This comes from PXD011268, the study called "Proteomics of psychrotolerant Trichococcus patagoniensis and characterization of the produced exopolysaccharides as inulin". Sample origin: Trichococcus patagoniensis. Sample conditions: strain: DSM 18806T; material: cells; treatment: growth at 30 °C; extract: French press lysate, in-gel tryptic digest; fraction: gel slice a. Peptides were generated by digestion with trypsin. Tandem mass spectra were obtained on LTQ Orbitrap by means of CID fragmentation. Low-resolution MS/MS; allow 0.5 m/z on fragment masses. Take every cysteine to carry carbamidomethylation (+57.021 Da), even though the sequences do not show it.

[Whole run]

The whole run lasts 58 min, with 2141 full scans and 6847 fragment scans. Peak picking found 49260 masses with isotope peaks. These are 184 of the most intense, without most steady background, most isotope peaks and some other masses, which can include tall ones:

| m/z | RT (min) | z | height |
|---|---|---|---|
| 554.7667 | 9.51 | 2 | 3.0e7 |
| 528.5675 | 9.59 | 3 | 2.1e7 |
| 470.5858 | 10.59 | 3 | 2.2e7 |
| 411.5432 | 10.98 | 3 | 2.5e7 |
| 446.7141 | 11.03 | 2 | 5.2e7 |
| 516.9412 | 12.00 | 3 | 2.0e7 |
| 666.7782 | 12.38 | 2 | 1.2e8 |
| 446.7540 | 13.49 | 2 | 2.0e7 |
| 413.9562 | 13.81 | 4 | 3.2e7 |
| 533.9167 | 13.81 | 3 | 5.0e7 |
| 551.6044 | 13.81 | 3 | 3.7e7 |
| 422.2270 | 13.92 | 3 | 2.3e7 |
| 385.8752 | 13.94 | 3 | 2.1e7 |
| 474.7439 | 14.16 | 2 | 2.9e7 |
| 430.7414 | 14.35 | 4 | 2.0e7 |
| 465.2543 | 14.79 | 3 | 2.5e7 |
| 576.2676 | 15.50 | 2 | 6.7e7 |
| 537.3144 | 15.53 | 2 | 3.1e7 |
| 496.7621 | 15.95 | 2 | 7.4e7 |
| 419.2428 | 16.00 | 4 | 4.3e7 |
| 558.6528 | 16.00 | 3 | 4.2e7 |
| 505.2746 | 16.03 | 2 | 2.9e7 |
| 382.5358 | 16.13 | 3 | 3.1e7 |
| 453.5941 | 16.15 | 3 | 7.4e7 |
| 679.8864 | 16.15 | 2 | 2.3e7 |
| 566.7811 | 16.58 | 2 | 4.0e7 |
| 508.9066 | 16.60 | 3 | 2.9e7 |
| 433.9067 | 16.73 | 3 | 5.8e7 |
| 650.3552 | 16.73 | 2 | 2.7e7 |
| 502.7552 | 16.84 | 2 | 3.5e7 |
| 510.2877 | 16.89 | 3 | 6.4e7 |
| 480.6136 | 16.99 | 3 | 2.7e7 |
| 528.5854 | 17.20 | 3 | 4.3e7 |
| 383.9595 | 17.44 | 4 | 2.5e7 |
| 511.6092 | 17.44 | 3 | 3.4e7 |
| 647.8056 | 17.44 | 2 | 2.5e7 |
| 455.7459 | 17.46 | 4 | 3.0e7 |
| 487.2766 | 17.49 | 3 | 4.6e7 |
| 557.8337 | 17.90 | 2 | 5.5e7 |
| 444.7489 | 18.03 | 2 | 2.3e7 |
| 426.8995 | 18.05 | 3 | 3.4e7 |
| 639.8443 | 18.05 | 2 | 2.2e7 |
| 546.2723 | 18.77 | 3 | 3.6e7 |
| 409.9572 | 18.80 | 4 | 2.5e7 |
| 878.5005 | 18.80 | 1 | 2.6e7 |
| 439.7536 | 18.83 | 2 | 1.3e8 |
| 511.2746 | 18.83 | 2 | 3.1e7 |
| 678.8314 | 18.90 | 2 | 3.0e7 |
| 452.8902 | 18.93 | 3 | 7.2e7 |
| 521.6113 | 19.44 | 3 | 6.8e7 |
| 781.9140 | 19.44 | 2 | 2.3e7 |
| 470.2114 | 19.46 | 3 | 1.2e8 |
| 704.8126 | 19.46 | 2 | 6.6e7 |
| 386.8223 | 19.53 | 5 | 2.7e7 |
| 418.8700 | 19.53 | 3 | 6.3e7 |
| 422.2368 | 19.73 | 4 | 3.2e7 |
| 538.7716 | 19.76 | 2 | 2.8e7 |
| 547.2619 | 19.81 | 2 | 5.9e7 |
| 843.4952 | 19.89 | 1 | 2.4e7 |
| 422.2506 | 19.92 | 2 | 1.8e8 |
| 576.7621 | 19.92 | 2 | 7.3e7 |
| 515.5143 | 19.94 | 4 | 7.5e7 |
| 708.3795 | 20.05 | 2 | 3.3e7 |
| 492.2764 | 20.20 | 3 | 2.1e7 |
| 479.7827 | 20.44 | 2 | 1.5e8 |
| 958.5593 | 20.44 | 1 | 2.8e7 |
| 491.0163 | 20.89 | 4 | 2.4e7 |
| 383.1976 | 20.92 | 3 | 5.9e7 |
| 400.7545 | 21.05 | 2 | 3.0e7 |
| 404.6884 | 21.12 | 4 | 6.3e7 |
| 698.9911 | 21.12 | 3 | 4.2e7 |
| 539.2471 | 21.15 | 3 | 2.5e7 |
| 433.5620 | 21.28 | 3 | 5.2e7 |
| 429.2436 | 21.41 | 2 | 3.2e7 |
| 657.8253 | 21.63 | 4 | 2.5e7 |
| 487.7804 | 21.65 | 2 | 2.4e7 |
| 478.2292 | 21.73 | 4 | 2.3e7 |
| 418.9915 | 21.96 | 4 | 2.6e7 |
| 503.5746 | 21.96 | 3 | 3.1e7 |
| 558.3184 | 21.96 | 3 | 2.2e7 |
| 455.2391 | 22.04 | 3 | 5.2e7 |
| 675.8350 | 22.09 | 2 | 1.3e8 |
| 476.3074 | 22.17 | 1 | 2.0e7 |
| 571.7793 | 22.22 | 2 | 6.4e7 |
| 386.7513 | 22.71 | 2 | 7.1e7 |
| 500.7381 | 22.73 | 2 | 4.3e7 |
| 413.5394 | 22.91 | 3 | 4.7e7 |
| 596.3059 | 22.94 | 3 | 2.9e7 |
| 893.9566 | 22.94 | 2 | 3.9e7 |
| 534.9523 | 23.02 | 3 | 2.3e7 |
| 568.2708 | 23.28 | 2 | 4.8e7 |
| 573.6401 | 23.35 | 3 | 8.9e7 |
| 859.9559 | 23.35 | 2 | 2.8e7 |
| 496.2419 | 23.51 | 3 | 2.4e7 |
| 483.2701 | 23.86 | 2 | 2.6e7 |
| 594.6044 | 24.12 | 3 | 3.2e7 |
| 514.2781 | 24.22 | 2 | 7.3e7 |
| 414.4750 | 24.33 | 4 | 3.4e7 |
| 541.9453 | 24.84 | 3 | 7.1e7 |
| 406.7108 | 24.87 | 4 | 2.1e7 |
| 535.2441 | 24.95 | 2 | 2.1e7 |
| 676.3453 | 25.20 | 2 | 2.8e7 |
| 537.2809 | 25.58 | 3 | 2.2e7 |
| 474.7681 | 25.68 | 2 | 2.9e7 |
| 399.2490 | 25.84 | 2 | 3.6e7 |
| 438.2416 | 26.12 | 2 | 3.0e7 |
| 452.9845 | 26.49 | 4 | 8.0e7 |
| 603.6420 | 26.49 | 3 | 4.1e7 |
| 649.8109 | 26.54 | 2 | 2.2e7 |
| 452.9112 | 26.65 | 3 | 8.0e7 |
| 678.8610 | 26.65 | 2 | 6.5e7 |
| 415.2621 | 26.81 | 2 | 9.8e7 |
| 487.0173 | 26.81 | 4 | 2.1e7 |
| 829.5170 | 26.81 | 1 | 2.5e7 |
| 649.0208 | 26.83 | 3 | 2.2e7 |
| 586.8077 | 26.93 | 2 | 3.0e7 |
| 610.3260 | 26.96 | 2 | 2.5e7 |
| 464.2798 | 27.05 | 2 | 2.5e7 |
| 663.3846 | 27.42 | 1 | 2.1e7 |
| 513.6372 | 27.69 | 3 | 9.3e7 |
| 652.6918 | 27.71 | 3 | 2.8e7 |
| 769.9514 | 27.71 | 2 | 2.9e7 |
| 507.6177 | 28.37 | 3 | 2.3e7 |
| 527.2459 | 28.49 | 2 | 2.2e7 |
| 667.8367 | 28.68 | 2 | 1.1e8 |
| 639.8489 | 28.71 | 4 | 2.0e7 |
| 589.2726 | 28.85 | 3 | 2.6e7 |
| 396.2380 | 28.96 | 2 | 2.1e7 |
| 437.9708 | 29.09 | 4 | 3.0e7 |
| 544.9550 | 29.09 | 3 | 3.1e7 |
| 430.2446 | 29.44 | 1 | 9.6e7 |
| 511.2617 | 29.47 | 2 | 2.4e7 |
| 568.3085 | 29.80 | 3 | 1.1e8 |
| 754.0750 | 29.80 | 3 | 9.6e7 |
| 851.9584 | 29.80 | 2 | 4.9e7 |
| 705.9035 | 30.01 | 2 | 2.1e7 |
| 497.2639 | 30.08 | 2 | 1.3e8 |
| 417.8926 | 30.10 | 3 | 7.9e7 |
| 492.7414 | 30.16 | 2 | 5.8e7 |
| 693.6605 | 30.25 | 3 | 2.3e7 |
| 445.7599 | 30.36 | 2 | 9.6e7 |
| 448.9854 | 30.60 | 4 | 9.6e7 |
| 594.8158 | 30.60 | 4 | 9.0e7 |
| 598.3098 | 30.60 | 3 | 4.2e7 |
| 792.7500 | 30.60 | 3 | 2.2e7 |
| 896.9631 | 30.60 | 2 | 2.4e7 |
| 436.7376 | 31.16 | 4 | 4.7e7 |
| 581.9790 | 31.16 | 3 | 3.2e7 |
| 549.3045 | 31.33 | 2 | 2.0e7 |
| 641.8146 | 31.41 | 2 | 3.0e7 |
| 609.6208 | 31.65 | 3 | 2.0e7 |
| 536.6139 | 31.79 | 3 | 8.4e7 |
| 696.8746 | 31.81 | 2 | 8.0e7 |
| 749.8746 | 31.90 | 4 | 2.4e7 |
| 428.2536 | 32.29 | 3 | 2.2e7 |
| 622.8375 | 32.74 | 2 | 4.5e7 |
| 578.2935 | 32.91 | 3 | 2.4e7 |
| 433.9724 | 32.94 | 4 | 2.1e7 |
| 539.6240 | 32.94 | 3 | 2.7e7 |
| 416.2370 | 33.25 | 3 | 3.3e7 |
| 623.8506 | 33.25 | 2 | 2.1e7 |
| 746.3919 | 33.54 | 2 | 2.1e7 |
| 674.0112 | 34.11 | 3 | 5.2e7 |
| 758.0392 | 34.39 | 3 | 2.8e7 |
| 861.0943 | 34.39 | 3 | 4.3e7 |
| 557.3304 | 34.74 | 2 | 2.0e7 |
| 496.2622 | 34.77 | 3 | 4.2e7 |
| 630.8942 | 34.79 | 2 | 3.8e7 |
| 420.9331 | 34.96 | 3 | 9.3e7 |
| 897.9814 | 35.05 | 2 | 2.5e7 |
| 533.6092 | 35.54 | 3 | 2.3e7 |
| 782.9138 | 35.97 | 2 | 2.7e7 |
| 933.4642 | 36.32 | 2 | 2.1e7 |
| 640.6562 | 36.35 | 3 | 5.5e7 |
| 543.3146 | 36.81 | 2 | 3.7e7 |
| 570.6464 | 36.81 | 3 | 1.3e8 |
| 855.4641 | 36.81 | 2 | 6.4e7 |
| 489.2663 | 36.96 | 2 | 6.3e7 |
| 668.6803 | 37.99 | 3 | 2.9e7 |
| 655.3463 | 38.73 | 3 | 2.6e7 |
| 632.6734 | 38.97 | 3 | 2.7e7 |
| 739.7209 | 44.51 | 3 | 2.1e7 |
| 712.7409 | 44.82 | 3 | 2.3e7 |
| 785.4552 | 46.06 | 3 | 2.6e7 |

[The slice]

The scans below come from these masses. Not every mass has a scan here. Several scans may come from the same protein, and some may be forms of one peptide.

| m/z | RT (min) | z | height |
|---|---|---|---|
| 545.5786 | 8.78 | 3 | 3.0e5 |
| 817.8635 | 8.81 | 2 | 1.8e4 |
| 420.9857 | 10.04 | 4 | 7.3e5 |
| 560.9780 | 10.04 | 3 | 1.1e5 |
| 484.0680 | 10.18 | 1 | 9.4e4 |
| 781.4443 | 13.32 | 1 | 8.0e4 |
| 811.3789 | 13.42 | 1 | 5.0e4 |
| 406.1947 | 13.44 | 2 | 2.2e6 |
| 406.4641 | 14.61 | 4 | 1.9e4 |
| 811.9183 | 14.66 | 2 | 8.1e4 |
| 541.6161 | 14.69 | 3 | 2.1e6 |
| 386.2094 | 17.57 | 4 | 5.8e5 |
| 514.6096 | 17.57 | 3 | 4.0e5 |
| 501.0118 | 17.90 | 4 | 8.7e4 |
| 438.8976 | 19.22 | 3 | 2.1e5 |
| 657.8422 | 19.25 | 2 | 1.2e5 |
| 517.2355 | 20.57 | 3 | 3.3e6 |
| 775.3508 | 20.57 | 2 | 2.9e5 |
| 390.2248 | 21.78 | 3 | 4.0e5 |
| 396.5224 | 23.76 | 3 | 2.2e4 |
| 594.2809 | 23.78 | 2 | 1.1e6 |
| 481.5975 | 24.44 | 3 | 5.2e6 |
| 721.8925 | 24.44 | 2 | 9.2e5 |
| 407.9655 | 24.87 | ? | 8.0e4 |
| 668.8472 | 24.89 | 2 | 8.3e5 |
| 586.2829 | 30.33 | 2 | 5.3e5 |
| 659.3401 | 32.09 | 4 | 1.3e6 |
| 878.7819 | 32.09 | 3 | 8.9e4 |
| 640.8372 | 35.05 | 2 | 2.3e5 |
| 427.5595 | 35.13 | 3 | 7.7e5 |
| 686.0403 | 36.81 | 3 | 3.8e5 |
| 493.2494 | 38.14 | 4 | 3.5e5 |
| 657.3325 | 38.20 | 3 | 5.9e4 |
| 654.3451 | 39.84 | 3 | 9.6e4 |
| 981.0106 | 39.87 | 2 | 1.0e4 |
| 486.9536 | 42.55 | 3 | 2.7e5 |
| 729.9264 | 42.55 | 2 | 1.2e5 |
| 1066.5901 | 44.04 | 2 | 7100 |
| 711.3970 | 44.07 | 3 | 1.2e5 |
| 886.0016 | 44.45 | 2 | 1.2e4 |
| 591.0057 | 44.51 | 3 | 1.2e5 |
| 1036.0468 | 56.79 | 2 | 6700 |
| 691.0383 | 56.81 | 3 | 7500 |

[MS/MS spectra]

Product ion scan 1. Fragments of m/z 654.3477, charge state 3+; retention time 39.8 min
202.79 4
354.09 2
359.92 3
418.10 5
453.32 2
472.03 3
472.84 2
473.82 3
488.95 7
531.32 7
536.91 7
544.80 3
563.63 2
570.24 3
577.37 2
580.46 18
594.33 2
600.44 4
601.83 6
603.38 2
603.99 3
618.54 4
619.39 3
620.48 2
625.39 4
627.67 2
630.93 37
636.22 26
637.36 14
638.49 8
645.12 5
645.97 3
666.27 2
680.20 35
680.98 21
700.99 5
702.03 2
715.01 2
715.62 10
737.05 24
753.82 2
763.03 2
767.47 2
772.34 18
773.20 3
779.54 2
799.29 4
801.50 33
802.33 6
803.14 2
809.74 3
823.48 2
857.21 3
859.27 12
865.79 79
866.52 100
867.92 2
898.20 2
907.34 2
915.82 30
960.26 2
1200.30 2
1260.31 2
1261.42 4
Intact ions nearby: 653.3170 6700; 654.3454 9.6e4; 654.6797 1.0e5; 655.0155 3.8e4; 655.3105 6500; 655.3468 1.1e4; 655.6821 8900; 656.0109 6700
Peak identities:
- y3, 418.10
- y4, 531.32
- y9++, 536.91
- y10++, 580.46
- y11++, 630.93
- y12++, 680.20
- y13++, 737.05
- y14++, 801.50
- y15++, 865.79
- y16++, 915.82
- b3, 359.92
- b4, 488.95
- b12++, 666.27
- b13++, 715.62
- b14++, 772.34
Best hit: MVEEIVTSEGQKVLGWR
P(correct): 99%
Protein: Glutamate synthase (NADH) large subunit (C8U37_10539, A0A2T5IMV9)

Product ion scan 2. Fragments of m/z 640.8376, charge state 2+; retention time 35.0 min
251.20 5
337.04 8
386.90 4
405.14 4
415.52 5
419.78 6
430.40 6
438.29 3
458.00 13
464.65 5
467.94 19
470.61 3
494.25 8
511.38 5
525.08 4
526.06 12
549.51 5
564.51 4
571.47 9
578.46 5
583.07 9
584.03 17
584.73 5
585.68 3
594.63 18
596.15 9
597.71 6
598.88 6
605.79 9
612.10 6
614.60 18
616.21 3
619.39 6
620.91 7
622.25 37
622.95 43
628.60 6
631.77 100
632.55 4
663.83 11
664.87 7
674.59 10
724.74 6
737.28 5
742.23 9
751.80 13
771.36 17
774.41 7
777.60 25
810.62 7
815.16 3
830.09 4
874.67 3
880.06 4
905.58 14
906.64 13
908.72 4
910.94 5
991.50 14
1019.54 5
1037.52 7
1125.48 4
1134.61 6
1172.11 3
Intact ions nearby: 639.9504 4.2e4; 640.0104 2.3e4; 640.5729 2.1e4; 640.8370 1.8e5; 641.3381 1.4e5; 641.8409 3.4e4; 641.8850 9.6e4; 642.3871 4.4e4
Peak identities:
- y4, 494.25
- y7, 777.60
- y9, 991.50
- b3, 405.14
- b9, 1037.52
- b9-H2O, 1019.54
- prec-H2O++, 631.77
Best hit: ECDVLGIHLPK
P(correct): 99%
Protein: Glutamate synthase (NADH) large subunit (C8U37_10539, A0A2T5IMV9)

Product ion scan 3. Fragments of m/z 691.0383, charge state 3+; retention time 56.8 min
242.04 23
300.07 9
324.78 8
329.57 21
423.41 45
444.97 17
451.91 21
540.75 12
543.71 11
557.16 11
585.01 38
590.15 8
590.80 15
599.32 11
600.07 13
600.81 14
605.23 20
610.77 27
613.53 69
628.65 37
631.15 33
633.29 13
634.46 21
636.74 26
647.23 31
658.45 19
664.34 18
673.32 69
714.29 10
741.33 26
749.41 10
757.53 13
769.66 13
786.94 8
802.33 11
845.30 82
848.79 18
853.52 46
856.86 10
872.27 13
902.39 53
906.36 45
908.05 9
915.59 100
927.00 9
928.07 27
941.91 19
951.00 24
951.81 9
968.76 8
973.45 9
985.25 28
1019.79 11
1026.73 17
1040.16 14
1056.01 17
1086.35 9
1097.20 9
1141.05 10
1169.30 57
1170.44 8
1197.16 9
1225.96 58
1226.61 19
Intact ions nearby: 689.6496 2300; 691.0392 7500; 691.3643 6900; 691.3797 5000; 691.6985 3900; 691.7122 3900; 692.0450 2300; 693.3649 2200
Peak identities:
- y6, 590.15
- y7, 647.23
- y9, 845.30
- y9++, 423.41
- y10, 902.39
- y10++, 451.91
- y11, 973.45
- y12, 1086.35
- y12++, 543.71
- y13++, 600.81
- y18++, 915.59
- y19++, 951.00
- b3, 242.04
- b6, 557.16
- b8, 872.27
- b11++, 585.01
- b12, 1226.61
- b12++, 613.53
- b15++, 741.33
- y19-H2O++, 941.91
- b10-H2O++, 540.75
Best hit: GLAPFAEWLLAGPTGGSVEAK
P(correct): 99%
Protein: S1 motif domain-containing protein (C8U37_10567, A0A2T5IMY0)

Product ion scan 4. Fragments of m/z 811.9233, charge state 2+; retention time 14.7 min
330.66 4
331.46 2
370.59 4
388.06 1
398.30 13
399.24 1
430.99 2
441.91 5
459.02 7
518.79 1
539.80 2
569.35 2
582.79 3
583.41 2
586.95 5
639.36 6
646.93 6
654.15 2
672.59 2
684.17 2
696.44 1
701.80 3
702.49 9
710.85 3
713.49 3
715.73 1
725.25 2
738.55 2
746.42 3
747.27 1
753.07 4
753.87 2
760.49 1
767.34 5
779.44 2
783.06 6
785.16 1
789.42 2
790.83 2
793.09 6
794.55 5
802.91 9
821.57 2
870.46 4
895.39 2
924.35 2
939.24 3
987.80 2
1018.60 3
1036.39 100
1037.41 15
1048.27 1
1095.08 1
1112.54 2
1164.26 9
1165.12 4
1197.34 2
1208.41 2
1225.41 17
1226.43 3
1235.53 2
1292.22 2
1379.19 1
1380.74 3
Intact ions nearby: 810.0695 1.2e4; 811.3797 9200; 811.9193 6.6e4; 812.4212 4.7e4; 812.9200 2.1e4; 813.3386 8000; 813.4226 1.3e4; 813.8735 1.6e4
Peak identities:
- y4, 398.30
- y6, 639.36
- y8, 753.07
- y10, 939.24
- y11, 1036.39
- y12, 1164.26
- y12++, 582.79
- y14++, 646.93
- y15++, 710.85
- y16++, 746.42
- b5, 459.02
- b6, 586.95
- b9, 870.46
- b13, 1225.41
- y15-H2O++, 701.80
- a5, 430.99
- a13, 1197.34
- prec-H2O++, 802.91
- y4 isotope, 399.24
- y8 isotope, 753.87
- y11 isotope, 1037.41
- y12 isotope, 1165.12
- b13 isotope, 1226.43
Best hit: MAQGAKPGEGGQLPGPK
P(correct): 99%
Protein: Glutamate synthase (NADH) large subunit (C8U37_10539, A0A2T5IMV9)

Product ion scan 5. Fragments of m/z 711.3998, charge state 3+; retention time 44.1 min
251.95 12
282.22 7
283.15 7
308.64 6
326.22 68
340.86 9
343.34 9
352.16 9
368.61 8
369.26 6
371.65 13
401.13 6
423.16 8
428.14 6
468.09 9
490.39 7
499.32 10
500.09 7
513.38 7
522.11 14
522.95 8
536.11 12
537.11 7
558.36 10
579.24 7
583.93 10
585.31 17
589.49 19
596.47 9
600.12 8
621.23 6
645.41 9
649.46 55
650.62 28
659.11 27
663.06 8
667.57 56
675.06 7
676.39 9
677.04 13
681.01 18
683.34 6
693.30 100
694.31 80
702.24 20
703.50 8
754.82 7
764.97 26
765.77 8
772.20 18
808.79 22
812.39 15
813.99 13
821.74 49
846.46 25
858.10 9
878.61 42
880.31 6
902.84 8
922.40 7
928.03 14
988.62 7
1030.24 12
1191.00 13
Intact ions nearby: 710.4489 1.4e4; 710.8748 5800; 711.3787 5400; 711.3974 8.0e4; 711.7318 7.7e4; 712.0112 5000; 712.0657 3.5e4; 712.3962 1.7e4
Peak identities:
- y5, 589.49
- y6, 702.24
- b10, 988.62
- b18++, 878.61
- b19++, 922.40
- b4-H2O, 401.13
- y16++ or b17++, 821.74
Best hit: LFSAADKAIASGANILVLSDR
P(correct): 90%
Protein: Glutamate synthase (NADH) large subunit (C8U37_10539, A0A2T5IMV9)

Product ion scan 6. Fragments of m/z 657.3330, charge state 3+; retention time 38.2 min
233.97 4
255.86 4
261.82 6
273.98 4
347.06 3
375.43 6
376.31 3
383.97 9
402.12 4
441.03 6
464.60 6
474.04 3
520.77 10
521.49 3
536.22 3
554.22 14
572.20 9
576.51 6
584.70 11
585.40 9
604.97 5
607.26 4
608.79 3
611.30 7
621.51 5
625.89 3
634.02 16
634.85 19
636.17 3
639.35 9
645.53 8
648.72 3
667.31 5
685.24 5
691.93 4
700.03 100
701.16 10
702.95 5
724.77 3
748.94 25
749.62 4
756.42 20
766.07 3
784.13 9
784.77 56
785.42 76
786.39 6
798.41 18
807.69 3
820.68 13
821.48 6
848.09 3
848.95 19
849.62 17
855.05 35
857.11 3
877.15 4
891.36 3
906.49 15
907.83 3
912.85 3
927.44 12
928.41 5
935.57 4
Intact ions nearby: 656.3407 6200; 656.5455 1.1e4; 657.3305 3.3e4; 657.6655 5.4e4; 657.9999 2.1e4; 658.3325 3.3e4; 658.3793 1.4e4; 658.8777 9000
Peak identities:
- y7, 927.44
- y8++, 520.77
- y9++, 584.70
- y11++, 700.03
- y12++, 756.42
- y13++, 784.77
- y14++, 820.68
- y15++, 848.95
- y16++, 906.49
- b3, 273.98
- b5, 402.12
- b7, 572.20
- b13++, 639.35
- b16++, 855.05
- b7-H2O, 554.22
- y7 isotope, 928.41
Best hit: TGDGAGIMVQIPHHFFSR
P(correct): 99%
Protein: Glutamate synthase (NADH) large subunit (C8U37_10539, A0A2T5IMV9)

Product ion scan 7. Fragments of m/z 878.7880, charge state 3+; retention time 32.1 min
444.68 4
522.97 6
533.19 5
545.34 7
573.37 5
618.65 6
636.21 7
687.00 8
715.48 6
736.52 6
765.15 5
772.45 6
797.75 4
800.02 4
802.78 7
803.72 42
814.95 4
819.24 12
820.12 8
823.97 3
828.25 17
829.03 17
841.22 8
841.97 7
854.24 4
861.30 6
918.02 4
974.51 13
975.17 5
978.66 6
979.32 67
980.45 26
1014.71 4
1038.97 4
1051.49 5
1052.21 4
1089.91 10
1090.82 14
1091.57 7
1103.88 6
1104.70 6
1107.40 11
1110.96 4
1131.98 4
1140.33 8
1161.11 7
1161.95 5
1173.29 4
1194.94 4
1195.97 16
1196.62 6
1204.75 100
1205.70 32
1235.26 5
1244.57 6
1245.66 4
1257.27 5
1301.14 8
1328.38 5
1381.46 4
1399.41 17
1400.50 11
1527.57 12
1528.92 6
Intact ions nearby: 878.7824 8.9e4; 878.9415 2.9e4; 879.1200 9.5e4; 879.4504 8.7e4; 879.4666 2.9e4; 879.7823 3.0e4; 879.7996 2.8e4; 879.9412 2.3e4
Peak identities:
- y4, 533.19
- y8, 979.32
- y9, 1107.40
- y16++, 918.02
- y17++, 974.51
- y18++, 1038.97
- y20++, 1161.11
- y21++, 1204.75
- y21+++, 803.72
- y22+++, 841.22
- b12, 1328.38
- b13, 1399.41
- b14, 1527.57
- b15++, 828.25
- b19++, 1051.49
- b22++, 1244.57
- b10-H2O, 1140.33
- b13-H2O, 1381.46
- b15-H2O++, 819.24
- y21-NH3++ or y21-H2O++, 1195.97
- y8 isotope, 980.45
- b13 isotope, 1400.50
Best hit: IISDEEIKETVAAKQPYGEWAEK
P(correct): 99%
Protein: Glutamate synthase (NADH) large subunit (C8U37_10539, A0A2T5IMV9)

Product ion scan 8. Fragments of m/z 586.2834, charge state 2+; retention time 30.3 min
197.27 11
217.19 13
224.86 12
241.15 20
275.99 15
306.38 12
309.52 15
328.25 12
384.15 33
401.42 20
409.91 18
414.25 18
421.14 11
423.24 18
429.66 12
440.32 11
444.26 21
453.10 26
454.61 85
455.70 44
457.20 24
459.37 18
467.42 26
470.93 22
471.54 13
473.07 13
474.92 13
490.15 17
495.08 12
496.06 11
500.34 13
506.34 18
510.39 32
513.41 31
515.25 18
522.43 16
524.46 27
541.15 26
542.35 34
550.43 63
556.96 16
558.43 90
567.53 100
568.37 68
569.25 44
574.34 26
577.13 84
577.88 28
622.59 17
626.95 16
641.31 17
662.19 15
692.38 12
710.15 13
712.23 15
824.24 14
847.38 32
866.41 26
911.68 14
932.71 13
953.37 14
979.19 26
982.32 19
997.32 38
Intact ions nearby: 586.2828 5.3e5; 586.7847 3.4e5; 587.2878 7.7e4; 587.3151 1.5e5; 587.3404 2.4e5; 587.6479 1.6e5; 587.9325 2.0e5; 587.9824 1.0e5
Peak identities:
- y3, 453.10
- y4, 510.39
- y7, 824.24
- y8, 953.37
- b6, 662.19
- b8, 866.41
- b9, 997.32
- prec-H2O++, 577.13
Best hit: AFEQSVGFMR
P(correct): 98%
Protein: S1 motif domain-containing protein (C8U37_10567, A0A2T5IMY0)

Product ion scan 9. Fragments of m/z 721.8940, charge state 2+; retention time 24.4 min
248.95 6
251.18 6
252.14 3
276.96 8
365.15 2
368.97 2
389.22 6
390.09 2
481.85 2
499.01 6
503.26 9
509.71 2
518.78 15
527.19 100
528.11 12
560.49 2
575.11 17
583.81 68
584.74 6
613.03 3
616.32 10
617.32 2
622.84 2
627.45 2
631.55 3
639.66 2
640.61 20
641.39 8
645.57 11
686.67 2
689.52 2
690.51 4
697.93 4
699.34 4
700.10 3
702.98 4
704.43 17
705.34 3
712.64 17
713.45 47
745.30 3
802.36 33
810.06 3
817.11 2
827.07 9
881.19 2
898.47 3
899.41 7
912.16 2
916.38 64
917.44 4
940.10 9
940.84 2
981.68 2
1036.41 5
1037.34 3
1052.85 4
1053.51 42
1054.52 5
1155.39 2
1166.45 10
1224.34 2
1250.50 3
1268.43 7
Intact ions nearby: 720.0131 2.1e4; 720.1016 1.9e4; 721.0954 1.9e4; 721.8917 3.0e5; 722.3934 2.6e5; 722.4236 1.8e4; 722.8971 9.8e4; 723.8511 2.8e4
Peak identities:
- y3, 389.22
- y4, 503.26
- y5, 616.32
- y6, 745.30
- y7, 802.36
- y8, 916.38
- y9, 1053.51
- y10, 1166.45
- y10++, 583.81
- y11++, 640.61
- b2, 276.96
- b4, 527.19
- b7, 827.07
- b8, 940.10
- b10, 1155.39
- b11, 1268.43
- y8-H2O, 898.47
- y8-NH3, 899.41
- b11-H2O, 1250.50
- a2, 248.95
- y10-H2O++ or y10-NH3++, 575.11
- prec-H2O++, 712.64
- b4 isotope, 528.11
- y5 isotope, 617.32
- y8 isotope, 917.44
Best hit: YLIHNGEINTIR
P(correct): 99%
Protein: Glutamate synthase (NADH) large subunit (C8U37_10539, A0A2T5IMV9)

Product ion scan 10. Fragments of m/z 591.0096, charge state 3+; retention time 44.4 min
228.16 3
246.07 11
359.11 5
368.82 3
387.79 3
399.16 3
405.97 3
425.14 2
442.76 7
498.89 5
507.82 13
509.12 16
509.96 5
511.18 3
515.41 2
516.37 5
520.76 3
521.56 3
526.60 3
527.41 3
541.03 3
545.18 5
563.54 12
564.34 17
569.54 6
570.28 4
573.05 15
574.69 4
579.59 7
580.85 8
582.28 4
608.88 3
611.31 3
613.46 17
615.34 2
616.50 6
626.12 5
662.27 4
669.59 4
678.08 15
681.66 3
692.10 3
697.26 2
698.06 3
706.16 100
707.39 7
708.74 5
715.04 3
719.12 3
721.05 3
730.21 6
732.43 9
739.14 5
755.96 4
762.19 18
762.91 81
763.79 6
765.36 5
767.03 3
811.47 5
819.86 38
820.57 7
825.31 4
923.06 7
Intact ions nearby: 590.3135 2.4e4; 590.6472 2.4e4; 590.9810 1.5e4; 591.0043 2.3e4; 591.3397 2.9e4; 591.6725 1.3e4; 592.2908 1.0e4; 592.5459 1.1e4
Peak identities:
- y6, 662.27
- y11++, 580.85
- b6, 611.31
- b15-H2O++, 732.43
Best hit: ELLALAGLSLKDVGTDR
P(correct): 85%
Runners-up: anything else 15%
Protein: S1 motif domain-containing protein (C8U37_10567, A0A2T5IMY0)

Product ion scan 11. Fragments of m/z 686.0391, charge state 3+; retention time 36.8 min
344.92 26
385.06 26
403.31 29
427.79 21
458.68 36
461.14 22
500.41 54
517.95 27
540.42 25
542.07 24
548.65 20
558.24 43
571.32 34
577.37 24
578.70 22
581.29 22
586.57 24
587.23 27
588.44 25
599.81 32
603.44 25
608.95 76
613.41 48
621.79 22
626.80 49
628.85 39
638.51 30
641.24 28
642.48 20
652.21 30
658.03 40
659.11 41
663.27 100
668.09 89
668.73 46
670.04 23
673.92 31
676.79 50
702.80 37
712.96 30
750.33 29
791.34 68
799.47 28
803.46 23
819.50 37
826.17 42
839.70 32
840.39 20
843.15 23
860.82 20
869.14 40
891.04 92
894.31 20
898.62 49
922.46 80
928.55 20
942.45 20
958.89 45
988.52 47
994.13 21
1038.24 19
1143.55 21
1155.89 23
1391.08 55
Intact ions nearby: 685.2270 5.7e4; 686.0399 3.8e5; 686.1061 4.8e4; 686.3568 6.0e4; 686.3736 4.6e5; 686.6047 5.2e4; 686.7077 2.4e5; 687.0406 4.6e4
Peak identities:
- y12++, 608.95
- y16++, 894.31
- y17++, 922.46
- b7, 840.39
- b11++, 626.80
- b14++, 791.34
Best hit: VLGWREVPIDSSEIGVTAK
P(correct): 99%
Protein: Glutamate synthase (NADH) large subunit (C8U37_10539, A0A2T5IMV9)

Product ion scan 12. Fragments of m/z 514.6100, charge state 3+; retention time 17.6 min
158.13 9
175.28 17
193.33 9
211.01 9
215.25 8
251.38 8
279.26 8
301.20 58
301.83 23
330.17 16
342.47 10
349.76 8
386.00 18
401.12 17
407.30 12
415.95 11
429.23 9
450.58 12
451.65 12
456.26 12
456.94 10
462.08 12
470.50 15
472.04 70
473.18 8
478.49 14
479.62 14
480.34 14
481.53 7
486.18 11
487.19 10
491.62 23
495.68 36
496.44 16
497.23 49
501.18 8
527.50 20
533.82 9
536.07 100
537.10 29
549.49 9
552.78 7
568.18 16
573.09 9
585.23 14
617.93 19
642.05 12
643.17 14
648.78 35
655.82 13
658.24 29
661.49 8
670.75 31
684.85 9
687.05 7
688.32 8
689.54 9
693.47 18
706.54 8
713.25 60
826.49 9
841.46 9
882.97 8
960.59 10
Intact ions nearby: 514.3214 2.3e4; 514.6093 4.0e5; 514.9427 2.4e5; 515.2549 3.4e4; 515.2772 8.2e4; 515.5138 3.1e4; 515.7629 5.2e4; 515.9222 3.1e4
Peak identities:
- y10++, 536.07
- y12++, 658.24
- b4, 472.04
- b5, 585.23
- b6, 642.05
- b7, 713.25
- b8, 826.49
- b10++, 549.49
- b12++, 648.78
- b2-NH3, 211.01
- b5-NH3, 568.18
- y5++ or y8+++, 301.20
- b4 isotope, 473.18
Best hit: AREDLGALDRAQAR
P(correct): 99%
Protein: S1 motif domain-containing protein (C8U37_10567, A0A2T5IMY0)

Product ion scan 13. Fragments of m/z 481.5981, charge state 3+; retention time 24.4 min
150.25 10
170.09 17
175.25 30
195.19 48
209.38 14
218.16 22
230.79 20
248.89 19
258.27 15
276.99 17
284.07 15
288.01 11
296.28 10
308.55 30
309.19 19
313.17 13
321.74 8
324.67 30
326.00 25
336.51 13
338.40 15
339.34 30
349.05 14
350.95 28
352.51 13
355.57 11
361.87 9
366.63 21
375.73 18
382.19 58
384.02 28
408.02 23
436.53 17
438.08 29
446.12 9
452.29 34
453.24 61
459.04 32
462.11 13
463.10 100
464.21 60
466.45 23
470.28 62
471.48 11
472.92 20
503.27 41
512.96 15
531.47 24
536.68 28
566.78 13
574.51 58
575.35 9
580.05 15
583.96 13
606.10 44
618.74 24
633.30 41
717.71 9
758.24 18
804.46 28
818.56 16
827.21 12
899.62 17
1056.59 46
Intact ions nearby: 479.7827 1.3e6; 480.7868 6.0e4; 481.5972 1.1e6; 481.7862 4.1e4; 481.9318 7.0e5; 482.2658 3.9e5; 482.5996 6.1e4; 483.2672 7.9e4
The same neutral mass as scan 9, at another charge and at about the same time. Shared peaks include scan 9's b2, b7, y4 and y10++.
Peak identities:
- y1, 175.25
- y2, 288.01
- y3++, 195.19
- y4, 503.27
- y8++, 459.04
- y10++, 583.96
- b2, 276.99
- b7, 827.21
Best hit: YLIHNGEINTIR
P(correct): 98%
Protein: Glutamate synthase (NADH) large subunit (C8U37_10539, A0A2T5IMV9)

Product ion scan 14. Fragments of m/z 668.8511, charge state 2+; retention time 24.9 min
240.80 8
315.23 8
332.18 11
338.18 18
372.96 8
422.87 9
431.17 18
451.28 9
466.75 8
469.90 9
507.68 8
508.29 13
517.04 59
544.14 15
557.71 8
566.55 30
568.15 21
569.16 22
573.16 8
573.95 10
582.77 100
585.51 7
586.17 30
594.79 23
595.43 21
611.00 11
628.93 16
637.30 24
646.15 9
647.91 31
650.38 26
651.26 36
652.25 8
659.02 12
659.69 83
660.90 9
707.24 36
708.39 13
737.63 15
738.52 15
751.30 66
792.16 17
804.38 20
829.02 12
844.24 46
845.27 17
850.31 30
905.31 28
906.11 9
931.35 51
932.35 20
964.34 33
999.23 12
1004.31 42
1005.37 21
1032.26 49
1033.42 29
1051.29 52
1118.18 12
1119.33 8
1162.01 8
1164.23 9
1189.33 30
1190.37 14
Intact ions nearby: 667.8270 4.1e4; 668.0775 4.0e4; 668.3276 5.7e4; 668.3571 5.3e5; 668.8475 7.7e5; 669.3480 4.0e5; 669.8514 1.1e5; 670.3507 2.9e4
Peak identities:
- y4, 431.17
- y5, 544.14
- y6, 707.24
- y7, 844.24
- y8, 931.35
- y9, 1032.26
- y9++, 517.04
- y11++, 594.79
- b7, 792.16
- b8, 905.31
- b9, 1004.31
- b11, 1189.33
- y9-H2O++, 507.68
- y11-H2O++, 585.51
- prec-H2O++, 659.02
- y6 isotope, 708.39
- y7 isotope, 845.27
- b8 isotope, 906.11
- y8 isotope, 932.35
- b9 isotope, 1005.37
- y9 isotope, 1033.42
- b11 isotope, 1190.37
Best hit: FGVTSHYLVNAK selected as M+1
P(correct): 85%
Runners-up: anything else 15%
Protein: Glutamate synthase (NADH) large subunit (C8U37_10539, A0A2T5IMV9)

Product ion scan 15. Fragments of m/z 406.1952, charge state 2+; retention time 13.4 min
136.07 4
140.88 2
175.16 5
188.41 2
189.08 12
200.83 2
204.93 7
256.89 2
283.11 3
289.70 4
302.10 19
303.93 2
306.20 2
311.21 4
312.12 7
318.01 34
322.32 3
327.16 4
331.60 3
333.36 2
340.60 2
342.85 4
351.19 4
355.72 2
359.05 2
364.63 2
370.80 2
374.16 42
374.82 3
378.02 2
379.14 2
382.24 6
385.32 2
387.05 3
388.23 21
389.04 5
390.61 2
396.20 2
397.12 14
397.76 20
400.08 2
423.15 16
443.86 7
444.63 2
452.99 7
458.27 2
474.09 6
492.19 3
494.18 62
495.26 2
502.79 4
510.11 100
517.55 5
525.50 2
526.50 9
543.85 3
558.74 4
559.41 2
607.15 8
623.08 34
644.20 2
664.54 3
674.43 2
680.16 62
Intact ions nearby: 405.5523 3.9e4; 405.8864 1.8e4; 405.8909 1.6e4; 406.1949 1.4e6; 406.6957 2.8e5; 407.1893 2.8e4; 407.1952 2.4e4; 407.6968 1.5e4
Peak identities:
- y1, 175.16
- y3, 423.15
- y4, 510.11
- y5, 623.08
- y6, 680.16
- b2, 189.08
- b3, 302.10
- y4-H2O, 492.19
- prec-H2O++, 397.12
Best hit: MGISTM(ox)R
P(correct): 99%
Protein: Glutamate synthase (NADH) large subunit (C8U37_10539, A0A2T5IMV9)

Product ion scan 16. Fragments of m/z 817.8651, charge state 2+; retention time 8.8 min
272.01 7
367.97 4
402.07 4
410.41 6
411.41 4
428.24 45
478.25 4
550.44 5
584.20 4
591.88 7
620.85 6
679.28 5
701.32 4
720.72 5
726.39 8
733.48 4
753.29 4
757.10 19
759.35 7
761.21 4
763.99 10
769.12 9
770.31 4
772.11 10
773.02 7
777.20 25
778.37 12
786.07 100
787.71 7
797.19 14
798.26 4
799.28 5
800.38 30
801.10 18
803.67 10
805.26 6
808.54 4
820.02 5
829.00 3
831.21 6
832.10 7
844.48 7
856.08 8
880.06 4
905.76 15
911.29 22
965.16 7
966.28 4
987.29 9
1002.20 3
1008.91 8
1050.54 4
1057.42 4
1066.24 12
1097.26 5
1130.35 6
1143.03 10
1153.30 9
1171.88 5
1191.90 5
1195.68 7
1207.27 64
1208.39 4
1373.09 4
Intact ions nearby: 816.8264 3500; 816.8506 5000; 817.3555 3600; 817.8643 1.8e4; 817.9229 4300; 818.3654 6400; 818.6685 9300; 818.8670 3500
Peak identities:
- y3, 428.24
- y7, 786.07
- y15++, 761.21
- b13, 1207.27
- y7-NH3, 769.12
- b9-H2O, 831.21
- b9-NH3, 832.10
- y7-NH3 isotope, 770.31
- b13 isotope, 1208.39
Best hit: LGGM(ox)SNSGEGGEDPRR
P(correct): 90%
Protein: Glutamate synthase (NADH) large subunit (C8U37_10539, A0A2T5IMV9)

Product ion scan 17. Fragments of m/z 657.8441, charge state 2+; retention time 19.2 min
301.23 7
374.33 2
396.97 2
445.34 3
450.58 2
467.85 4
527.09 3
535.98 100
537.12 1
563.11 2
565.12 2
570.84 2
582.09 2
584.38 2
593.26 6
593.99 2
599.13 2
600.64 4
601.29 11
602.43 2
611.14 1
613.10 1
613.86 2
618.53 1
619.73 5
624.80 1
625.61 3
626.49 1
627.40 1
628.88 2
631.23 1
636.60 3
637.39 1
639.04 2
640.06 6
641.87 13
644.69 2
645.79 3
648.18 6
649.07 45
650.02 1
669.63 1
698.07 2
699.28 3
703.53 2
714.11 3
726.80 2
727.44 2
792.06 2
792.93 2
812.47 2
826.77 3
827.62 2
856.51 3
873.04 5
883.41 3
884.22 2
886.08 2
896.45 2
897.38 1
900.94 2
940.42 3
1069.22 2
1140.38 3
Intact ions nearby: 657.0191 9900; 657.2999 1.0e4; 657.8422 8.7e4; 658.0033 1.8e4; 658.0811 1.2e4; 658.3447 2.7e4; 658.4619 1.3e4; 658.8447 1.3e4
Peak identities:
- y4, 445.34
- y5, 601.29
- y10++, 535.98
- y11++, 593.26
- b7, 714.11
- b11, 1140.38
- y6-NH3, 699.28
- y7-NH3, 812.47
- y8-NH3, 883.41
- y9-NH3, 940.42
- b4-H2O, 396.97
- prec-H2O++, 649.07
- y5 isotope, 602.43
Best hit: EDLGALDRAQAR
P(correct): 99%
Protein: S1 motif domain-containing protein (C8U37_10567, A0A2T5IMY0)

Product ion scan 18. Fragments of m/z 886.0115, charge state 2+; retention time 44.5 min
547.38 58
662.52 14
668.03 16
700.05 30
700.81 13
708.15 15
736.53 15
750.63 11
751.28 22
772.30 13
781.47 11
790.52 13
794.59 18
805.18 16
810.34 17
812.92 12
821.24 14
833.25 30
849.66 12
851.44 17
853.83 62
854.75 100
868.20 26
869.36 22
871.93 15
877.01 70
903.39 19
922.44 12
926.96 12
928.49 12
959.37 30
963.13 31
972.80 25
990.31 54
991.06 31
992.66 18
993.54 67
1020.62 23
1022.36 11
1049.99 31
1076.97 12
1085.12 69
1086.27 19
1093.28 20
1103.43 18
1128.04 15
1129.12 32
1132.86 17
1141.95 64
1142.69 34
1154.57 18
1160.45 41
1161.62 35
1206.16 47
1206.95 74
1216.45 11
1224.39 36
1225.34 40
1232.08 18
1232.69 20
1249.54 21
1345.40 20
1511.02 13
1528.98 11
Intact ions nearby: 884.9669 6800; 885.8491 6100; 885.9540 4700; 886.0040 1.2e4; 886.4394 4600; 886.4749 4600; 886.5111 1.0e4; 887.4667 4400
Peak identities:
- y5, 547.38
- y8, 903.39
- y9, 990.31
- y10, 1103.43
- y11, 1160.45
- y14++, 708.15
- y16++, 821.24
- b7, 668.03
- b8, 781.47
- b9, 868.20
- b12, 1224.39
- y7-H2O, 772.30
- prec-H2O++, 877.01
- y11 isotope, 1161.62
Best hit: ELLALAGLSLKDVGTDR
P(correct): 99%
Protein: S1 motif domain-containing protein (C8U37_10567, A0A2T5IMY0)

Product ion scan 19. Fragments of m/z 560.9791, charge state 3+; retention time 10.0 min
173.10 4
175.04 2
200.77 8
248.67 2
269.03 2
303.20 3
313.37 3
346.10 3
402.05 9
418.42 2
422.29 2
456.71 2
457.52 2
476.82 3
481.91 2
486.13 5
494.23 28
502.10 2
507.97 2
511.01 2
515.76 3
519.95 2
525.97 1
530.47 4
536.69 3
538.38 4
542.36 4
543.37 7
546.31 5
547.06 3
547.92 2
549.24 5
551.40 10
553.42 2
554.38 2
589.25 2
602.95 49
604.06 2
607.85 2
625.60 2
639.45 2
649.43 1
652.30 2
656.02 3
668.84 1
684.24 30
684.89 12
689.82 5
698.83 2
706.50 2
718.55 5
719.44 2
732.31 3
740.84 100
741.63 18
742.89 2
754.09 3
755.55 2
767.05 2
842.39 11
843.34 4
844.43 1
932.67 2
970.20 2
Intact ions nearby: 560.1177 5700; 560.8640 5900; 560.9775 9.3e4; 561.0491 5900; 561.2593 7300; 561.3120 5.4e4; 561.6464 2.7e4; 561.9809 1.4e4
Peak identities:
- y2, 303.20
- y7, 842.39
- y9++, 554.38
- y10++, 602.95
- y11++, 684.24
- y12++, 740.84
- y12+++, 494.23
- b12++, 689.82
- b13++, 754.09
- y4-H2O, 542.36
- a2, 173.10
- y7 isotope, 843.34
Best hit: TVIYPHKPANQEKR
P(correct): 99%
Protein: S1 motif domain-containing protein (C8U37_10567, A0A2T5IMY0)

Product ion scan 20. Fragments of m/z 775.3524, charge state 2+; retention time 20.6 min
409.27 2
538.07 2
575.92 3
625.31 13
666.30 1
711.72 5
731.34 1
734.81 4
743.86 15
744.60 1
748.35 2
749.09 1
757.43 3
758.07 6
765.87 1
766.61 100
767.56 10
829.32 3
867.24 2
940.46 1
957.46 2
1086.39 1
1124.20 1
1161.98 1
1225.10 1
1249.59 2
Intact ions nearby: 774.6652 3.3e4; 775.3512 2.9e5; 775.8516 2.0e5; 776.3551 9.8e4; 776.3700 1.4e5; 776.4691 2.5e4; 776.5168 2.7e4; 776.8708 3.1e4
Peak identities:
- y3, 409.27
- y5, 666.30
- y6, 829.32
- y7, 957.46
- y9, 1249.59
- y9++, 625.31
- y11++, 711.72
- b5-NH3, 575.92
- b7-NH3, 867.24
- prec-H2O++, 766.61
Best hit: QGDYEQYKEFSR
P(correct): 99%
Protein: Glutamate synthase (NADH) large subunit (C8U37_10539, A0A2T5IMV9)

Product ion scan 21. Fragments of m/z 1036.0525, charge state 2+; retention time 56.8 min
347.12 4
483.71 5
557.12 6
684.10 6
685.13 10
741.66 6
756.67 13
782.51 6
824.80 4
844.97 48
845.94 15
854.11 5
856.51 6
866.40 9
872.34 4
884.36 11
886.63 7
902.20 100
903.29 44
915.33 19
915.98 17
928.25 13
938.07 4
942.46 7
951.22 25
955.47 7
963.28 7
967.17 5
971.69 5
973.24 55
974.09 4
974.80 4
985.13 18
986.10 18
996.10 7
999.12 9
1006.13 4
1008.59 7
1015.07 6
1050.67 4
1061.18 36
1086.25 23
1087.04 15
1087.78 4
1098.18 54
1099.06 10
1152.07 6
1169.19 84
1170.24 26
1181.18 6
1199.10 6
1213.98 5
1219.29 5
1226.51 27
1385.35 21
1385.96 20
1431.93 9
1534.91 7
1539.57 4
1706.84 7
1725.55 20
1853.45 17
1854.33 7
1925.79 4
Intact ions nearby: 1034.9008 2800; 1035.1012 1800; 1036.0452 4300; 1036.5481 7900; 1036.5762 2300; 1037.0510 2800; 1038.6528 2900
Same neutral mass as scan 3, in a different charge state and at about the same time. The peaks in common include scan 3's b8, b12, y9, y10, y11, y12, y18++ and y19++.
Peak identities:
- y3, 347.12
- y9, 844.97
- y10, 902.20
- y11, 973.24
- y12, 1086.25
- y14, 1385.35
- y18++, 915.33
- y19++, 951.22
- b6, 557.12
- b8, 872.34
- b9, 985.13
- b10, 1098.18
- b11, 1169.19
- b12, 1226.51
- b19, 1853.45
- y14-H2O++, 684.10
- b8-H2O, 854.11
- b9-H2O, 967.17
- y9 isotope, 845.94
- y10 isotope, 903.29
- y11 isotope, 974.09
- b10 isotope, 1099.06
- b11 isotope, 1170.24
- b19 isotope, 1854.33
Best hit: GLAPFAEWLLAGPTGGSVEAK
P(correct): 99%
Protein: S1 motif domain-containing protein (C8U37_10567, A0A2T5IMY0)

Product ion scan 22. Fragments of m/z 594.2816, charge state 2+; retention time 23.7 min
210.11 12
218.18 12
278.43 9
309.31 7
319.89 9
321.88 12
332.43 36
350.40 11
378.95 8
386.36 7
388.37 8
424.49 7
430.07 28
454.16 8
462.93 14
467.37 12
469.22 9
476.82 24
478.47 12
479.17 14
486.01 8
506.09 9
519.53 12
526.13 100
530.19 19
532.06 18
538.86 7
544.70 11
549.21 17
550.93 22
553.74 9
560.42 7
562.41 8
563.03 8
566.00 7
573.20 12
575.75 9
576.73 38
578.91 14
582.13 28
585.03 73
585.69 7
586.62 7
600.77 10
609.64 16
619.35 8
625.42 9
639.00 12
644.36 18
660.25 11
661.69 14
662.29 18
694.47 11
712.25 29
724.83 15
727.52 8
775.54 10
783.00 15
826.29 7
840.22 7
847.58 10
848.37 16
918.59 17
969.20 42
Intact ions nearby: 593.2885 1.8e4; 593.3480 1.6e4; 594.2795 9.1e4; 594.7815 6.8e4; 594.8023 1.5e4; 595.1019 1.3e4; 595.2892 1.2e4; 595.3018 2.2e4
Against scan 8, the neutral mass is about 16.00 Da heavier. Shared peaks include that scan's b6. Moved by the same mass: scan 8's y3 to 469.22, y4 to 526.13, y7 to 840.22, y8 to 969.20.
Peak identities:
- y2, 321.88
- y3, 469.22
- y4, 526.13
- y5, 625.42
- y6, 712.25
- y7, 840.22
- y8, 969.20
- b5, 563.03
- b6, 662.29
- b8-H2O, 848.37
- prec-H2O++, 585.03
Best hit: AFEQSVGFM(ox)R
P(correct): 99%
Protein: S1 motif domain-containing protein (C8U37_10567, A0A2T5IMY0)

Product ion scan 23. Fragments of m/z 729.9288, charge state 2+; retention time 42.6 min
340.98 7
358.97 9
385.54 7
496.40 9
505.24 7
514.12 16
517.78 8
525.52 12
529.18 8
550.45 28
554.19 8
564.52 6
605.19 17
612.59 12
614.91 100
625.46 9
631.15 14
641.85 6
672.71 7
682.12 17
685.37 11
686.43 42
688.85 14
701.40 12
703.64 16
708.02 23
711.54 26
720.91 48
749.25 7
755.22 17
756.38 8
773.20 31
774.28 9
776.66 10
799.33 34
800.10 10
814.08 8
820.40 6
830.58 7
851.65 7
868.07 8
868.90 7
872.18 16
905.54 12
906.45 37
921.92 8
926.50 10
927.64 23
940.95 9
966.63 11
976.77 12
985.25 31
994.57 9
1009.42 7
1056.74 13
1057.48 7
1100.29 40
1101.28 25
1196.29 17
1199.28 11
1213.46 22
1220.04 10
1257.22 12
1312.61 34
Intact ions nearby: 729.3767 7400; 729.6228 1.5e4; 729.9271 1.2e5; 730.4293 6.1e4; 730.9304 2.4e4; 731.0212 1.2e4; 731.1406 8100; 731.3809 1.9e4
Peak identities:
- y3, 358.97
- y6, 686.43
- y7, 799.33
- y8, 927.64
- y10++, 564.52
- y11++, 614.91
- b7, 773.20
- b8, 872.18
- b9, 985.25
- b10, 1100.29
- b11, 1213.46
- b12, 1312.61
- y3-H2O, 340.98
- b5-H2O, 514.12
- b7-H2O, 755.22
- prec-H2O++, 720.91
- b7-H2O isotope, 756.38
- b7 isotope, 774.28
- b10 isotope, 1101.28
Best hit: TETAEKIVLDLVK
P(correct): 99%
Protein: S1 motif domain-containing protein (C8U37_10567, A0A2T5IMY0)

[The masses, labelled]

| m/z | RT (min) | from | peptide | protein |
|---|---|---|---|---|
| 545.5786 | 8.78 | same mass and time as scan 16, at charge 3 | LGGM(ox)SNSGEGGEDPRR | Glutamate synthase (NADH) large subunit (A0A2T5IMV9) |
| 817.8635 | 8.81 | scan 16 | LGGM(ox)SNSGEGGEDPRR | Glutamate synthase (NADH) large subunit (A0A2T5IMV9) |
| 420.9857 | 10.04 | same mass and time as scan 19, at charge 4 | TVIYPHKPANQEKR | S1 motif domain-containing protein (A0A2T5IMY0) |
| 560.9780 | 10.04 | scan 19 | TVIYPHKPANQEKR | S1 motif domain-containing protein (A0A2T5IMY0) |
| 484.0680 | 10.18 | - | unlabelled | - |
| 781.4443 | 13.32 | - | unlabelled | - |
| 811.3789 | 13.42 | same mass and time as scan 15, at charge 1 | MGISTM(ox)R | Glutamate synthase (NADH) large subunit (A0A2T5IMV9) |
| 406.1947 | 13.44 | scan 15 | MGISTM(ox)R | Glutamate synthase (NADH) large subunit (A0A2T5IMV9) |
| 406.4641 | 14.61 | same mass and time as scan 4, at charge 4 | MAQGAKPGEGGQLPGPK | Glutamate synthase (NADH) large subunit (A0A2T5IMV9) |
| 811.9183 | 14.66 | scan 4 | MAQGAKPGEGGQLPGPK | Glutamate synthase (NADH) large subunit (A0A2T5IMV9) |
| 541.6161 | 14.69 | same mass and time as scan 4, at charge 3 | MAQGAKPGEGGQLPGPK | Glutamate synthase (NADH) large subunit (A0A2T5IMV9) |
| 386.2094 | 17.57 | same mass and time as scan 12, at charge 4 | AREDLGALDRAQAR | S1 motif domain-containing protein (A0A2T5IMY0) |
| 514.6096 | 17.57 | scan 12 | AREDLGALDRAQAR | S1 motif domain-containing protein (A0A2T5IMY0) |
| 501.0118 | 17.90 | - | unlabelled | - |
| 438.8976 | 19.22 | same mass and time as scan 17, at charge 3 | EDLGALDRAQAR | S1 motif domain-containing protein (A0A2T5IMY0) |
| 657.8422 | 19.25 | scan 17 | EDLGALDRAQAR | S1 motif domain-containing protein (A0A2T5IMY0) |
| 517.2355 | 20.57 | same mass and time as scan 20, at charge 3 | QGDYEQYKEFSR | Glutamate synthase (NADH) large subunit (A0A2T5IMV9) |
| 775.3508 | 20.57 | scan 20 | QGDYEQYKEFSR | Glutamate synthase (NADH) large subunit (A0A2T5IMV9) |
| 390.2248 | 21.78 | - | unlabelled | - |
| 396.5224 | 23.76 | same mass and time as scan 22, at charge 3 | AFEQSVGFM(ox)R | S1 motif domain-containing protein (A0A2T5IMY0) |
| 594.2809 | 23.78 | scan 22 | AFEQSVGFM(ox)R | S1 motif domain-containing protein (A0A2T5IMY0) |
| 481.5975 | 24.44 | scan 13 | YLIHNGEINTIR | Glutamate synthase (NADH) large subunit (A0A2T5IMV9) |
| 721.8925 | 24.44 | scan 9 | YLIHNGEINTIR | Glutamate synthase (NADH) large subunit (A0A2T5IMV9) |
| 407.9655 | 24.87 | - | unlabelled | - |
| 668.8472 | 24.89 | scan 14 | FGVTSHYLVNAK selected as M+1 | Glutamate synthase (NADH) large subunit (A0A2T5IMV9) |
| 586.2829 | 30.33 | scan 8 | AFEQSVGFMR | S1 motif domain-containing protein (A0A2T5IMY0) |
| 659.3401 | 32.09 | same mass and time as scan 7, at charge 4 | IISDEEIKETVAAKQPYGEWAEK | Glutamate synthase (NADH) large subunit (A0A2T5IMV9) |
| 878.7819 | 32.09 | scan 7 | IISDEEIKETVAAKQPYGEWAEK | Glutamate synthase (NADH) large subunit (A0A2T5IMV9) |
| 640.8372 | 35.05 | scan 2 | ECDVLGIHLPK | Glutamate synthase (NADH) large subunit (A0A2T5IMV9) |
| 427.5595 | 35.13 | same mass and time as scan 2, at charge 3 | ECDVLGIHLPK | Glutamate synthase (NADH) large subunit (A0A2T5IMV9) |
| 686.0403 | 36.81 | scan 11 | VLGWREVPIDSSEIGVTAK | Glutamate synthase (NADH) large subunit (A0A2T5IMV9) |
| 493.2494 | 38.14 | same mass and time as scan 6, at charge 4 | TGDGAGIMVQIPHHFFSR | Glutamate synthase (NADH) large subunit (A0A2T5IMV9) |
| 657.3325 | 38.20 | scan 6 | TGDGAGIMVQIPHHFFSR | Glutamate synthase (NADH) large subunit (A0A2T5IMV9) |
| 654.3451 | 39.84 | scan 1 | MVEEIVTSEGQKVLGWR | Glutamate synthase (NADH) large subunit (A0A2T5IMV9) |
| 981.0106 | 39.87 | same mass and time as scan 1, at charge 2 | MVEEIVTSEGQKVLGWR | Glutamate synthase (NADH) large subunit (A0A2T5IMV9) |
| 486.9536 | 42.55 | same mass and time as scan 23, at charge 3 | TETAEKIVLDLVK | S1 motif domain-containing protein (A0A2T5IMY0) |
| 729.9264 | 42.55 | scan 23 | TETAEKIVLDLVK | S1 motif domain-containing protein (A0A2T5IMY0) |
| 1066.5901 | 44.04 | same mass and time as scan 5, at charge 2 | LFSAADKAIASGANILVLSDR | Glutamate synthase (NADH) large subunit (A0A2T5IMV9) |
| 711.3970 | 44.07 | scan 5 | LFSAADKAIASGANILVLSDR | Glutamate synthase (NADH) large subunit (A0A2T5IMV9) |
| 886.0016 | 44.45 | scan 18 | ELLALAGLSLKDVGTDR | S1 motif domain-containing protein (A0A2T5IMY0) |
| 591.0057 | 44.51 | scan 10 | ELLALAGLSLKDVGTDR | S1 motif domain-containing protein (A0A2T5IMY0) |
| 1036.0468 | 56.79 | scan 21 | GLAPFAEWLLAGPTGGSVEAK | S1 motif domain-containing protein (A0A2T5IMY0) |
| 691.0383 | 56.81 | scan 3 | GLAPFAEWLLAGPTGGSVEAK | S1 motif domain-containing protein (A0A2T5IMY0) |

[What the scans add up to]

- Scans 1, 2, 4, 5, 6, 7, 9, 11, 13, 14, 15, 16 and 20: 12 peptides of Glutamate synthase (NADH) large subunit (C8U37_10539, A0A2T5IMV9). These scans cover residues 61-89, 113-143, 252-263, 424-446, 612-632, 734-740, 830-841, 906-921, 943-954 and 960-976 of its 1525 residues.
- Scans 3, 8, 10, 12, 17, 18, 19, 21, 22 and 23: 7 peptides of S1 motif domain-containing protein (C8U37_10567, A0A2T5IMY0). These scans cover residues 2-14, 126-146, 351-364, 545-554 and 577-607 of its 725 residues.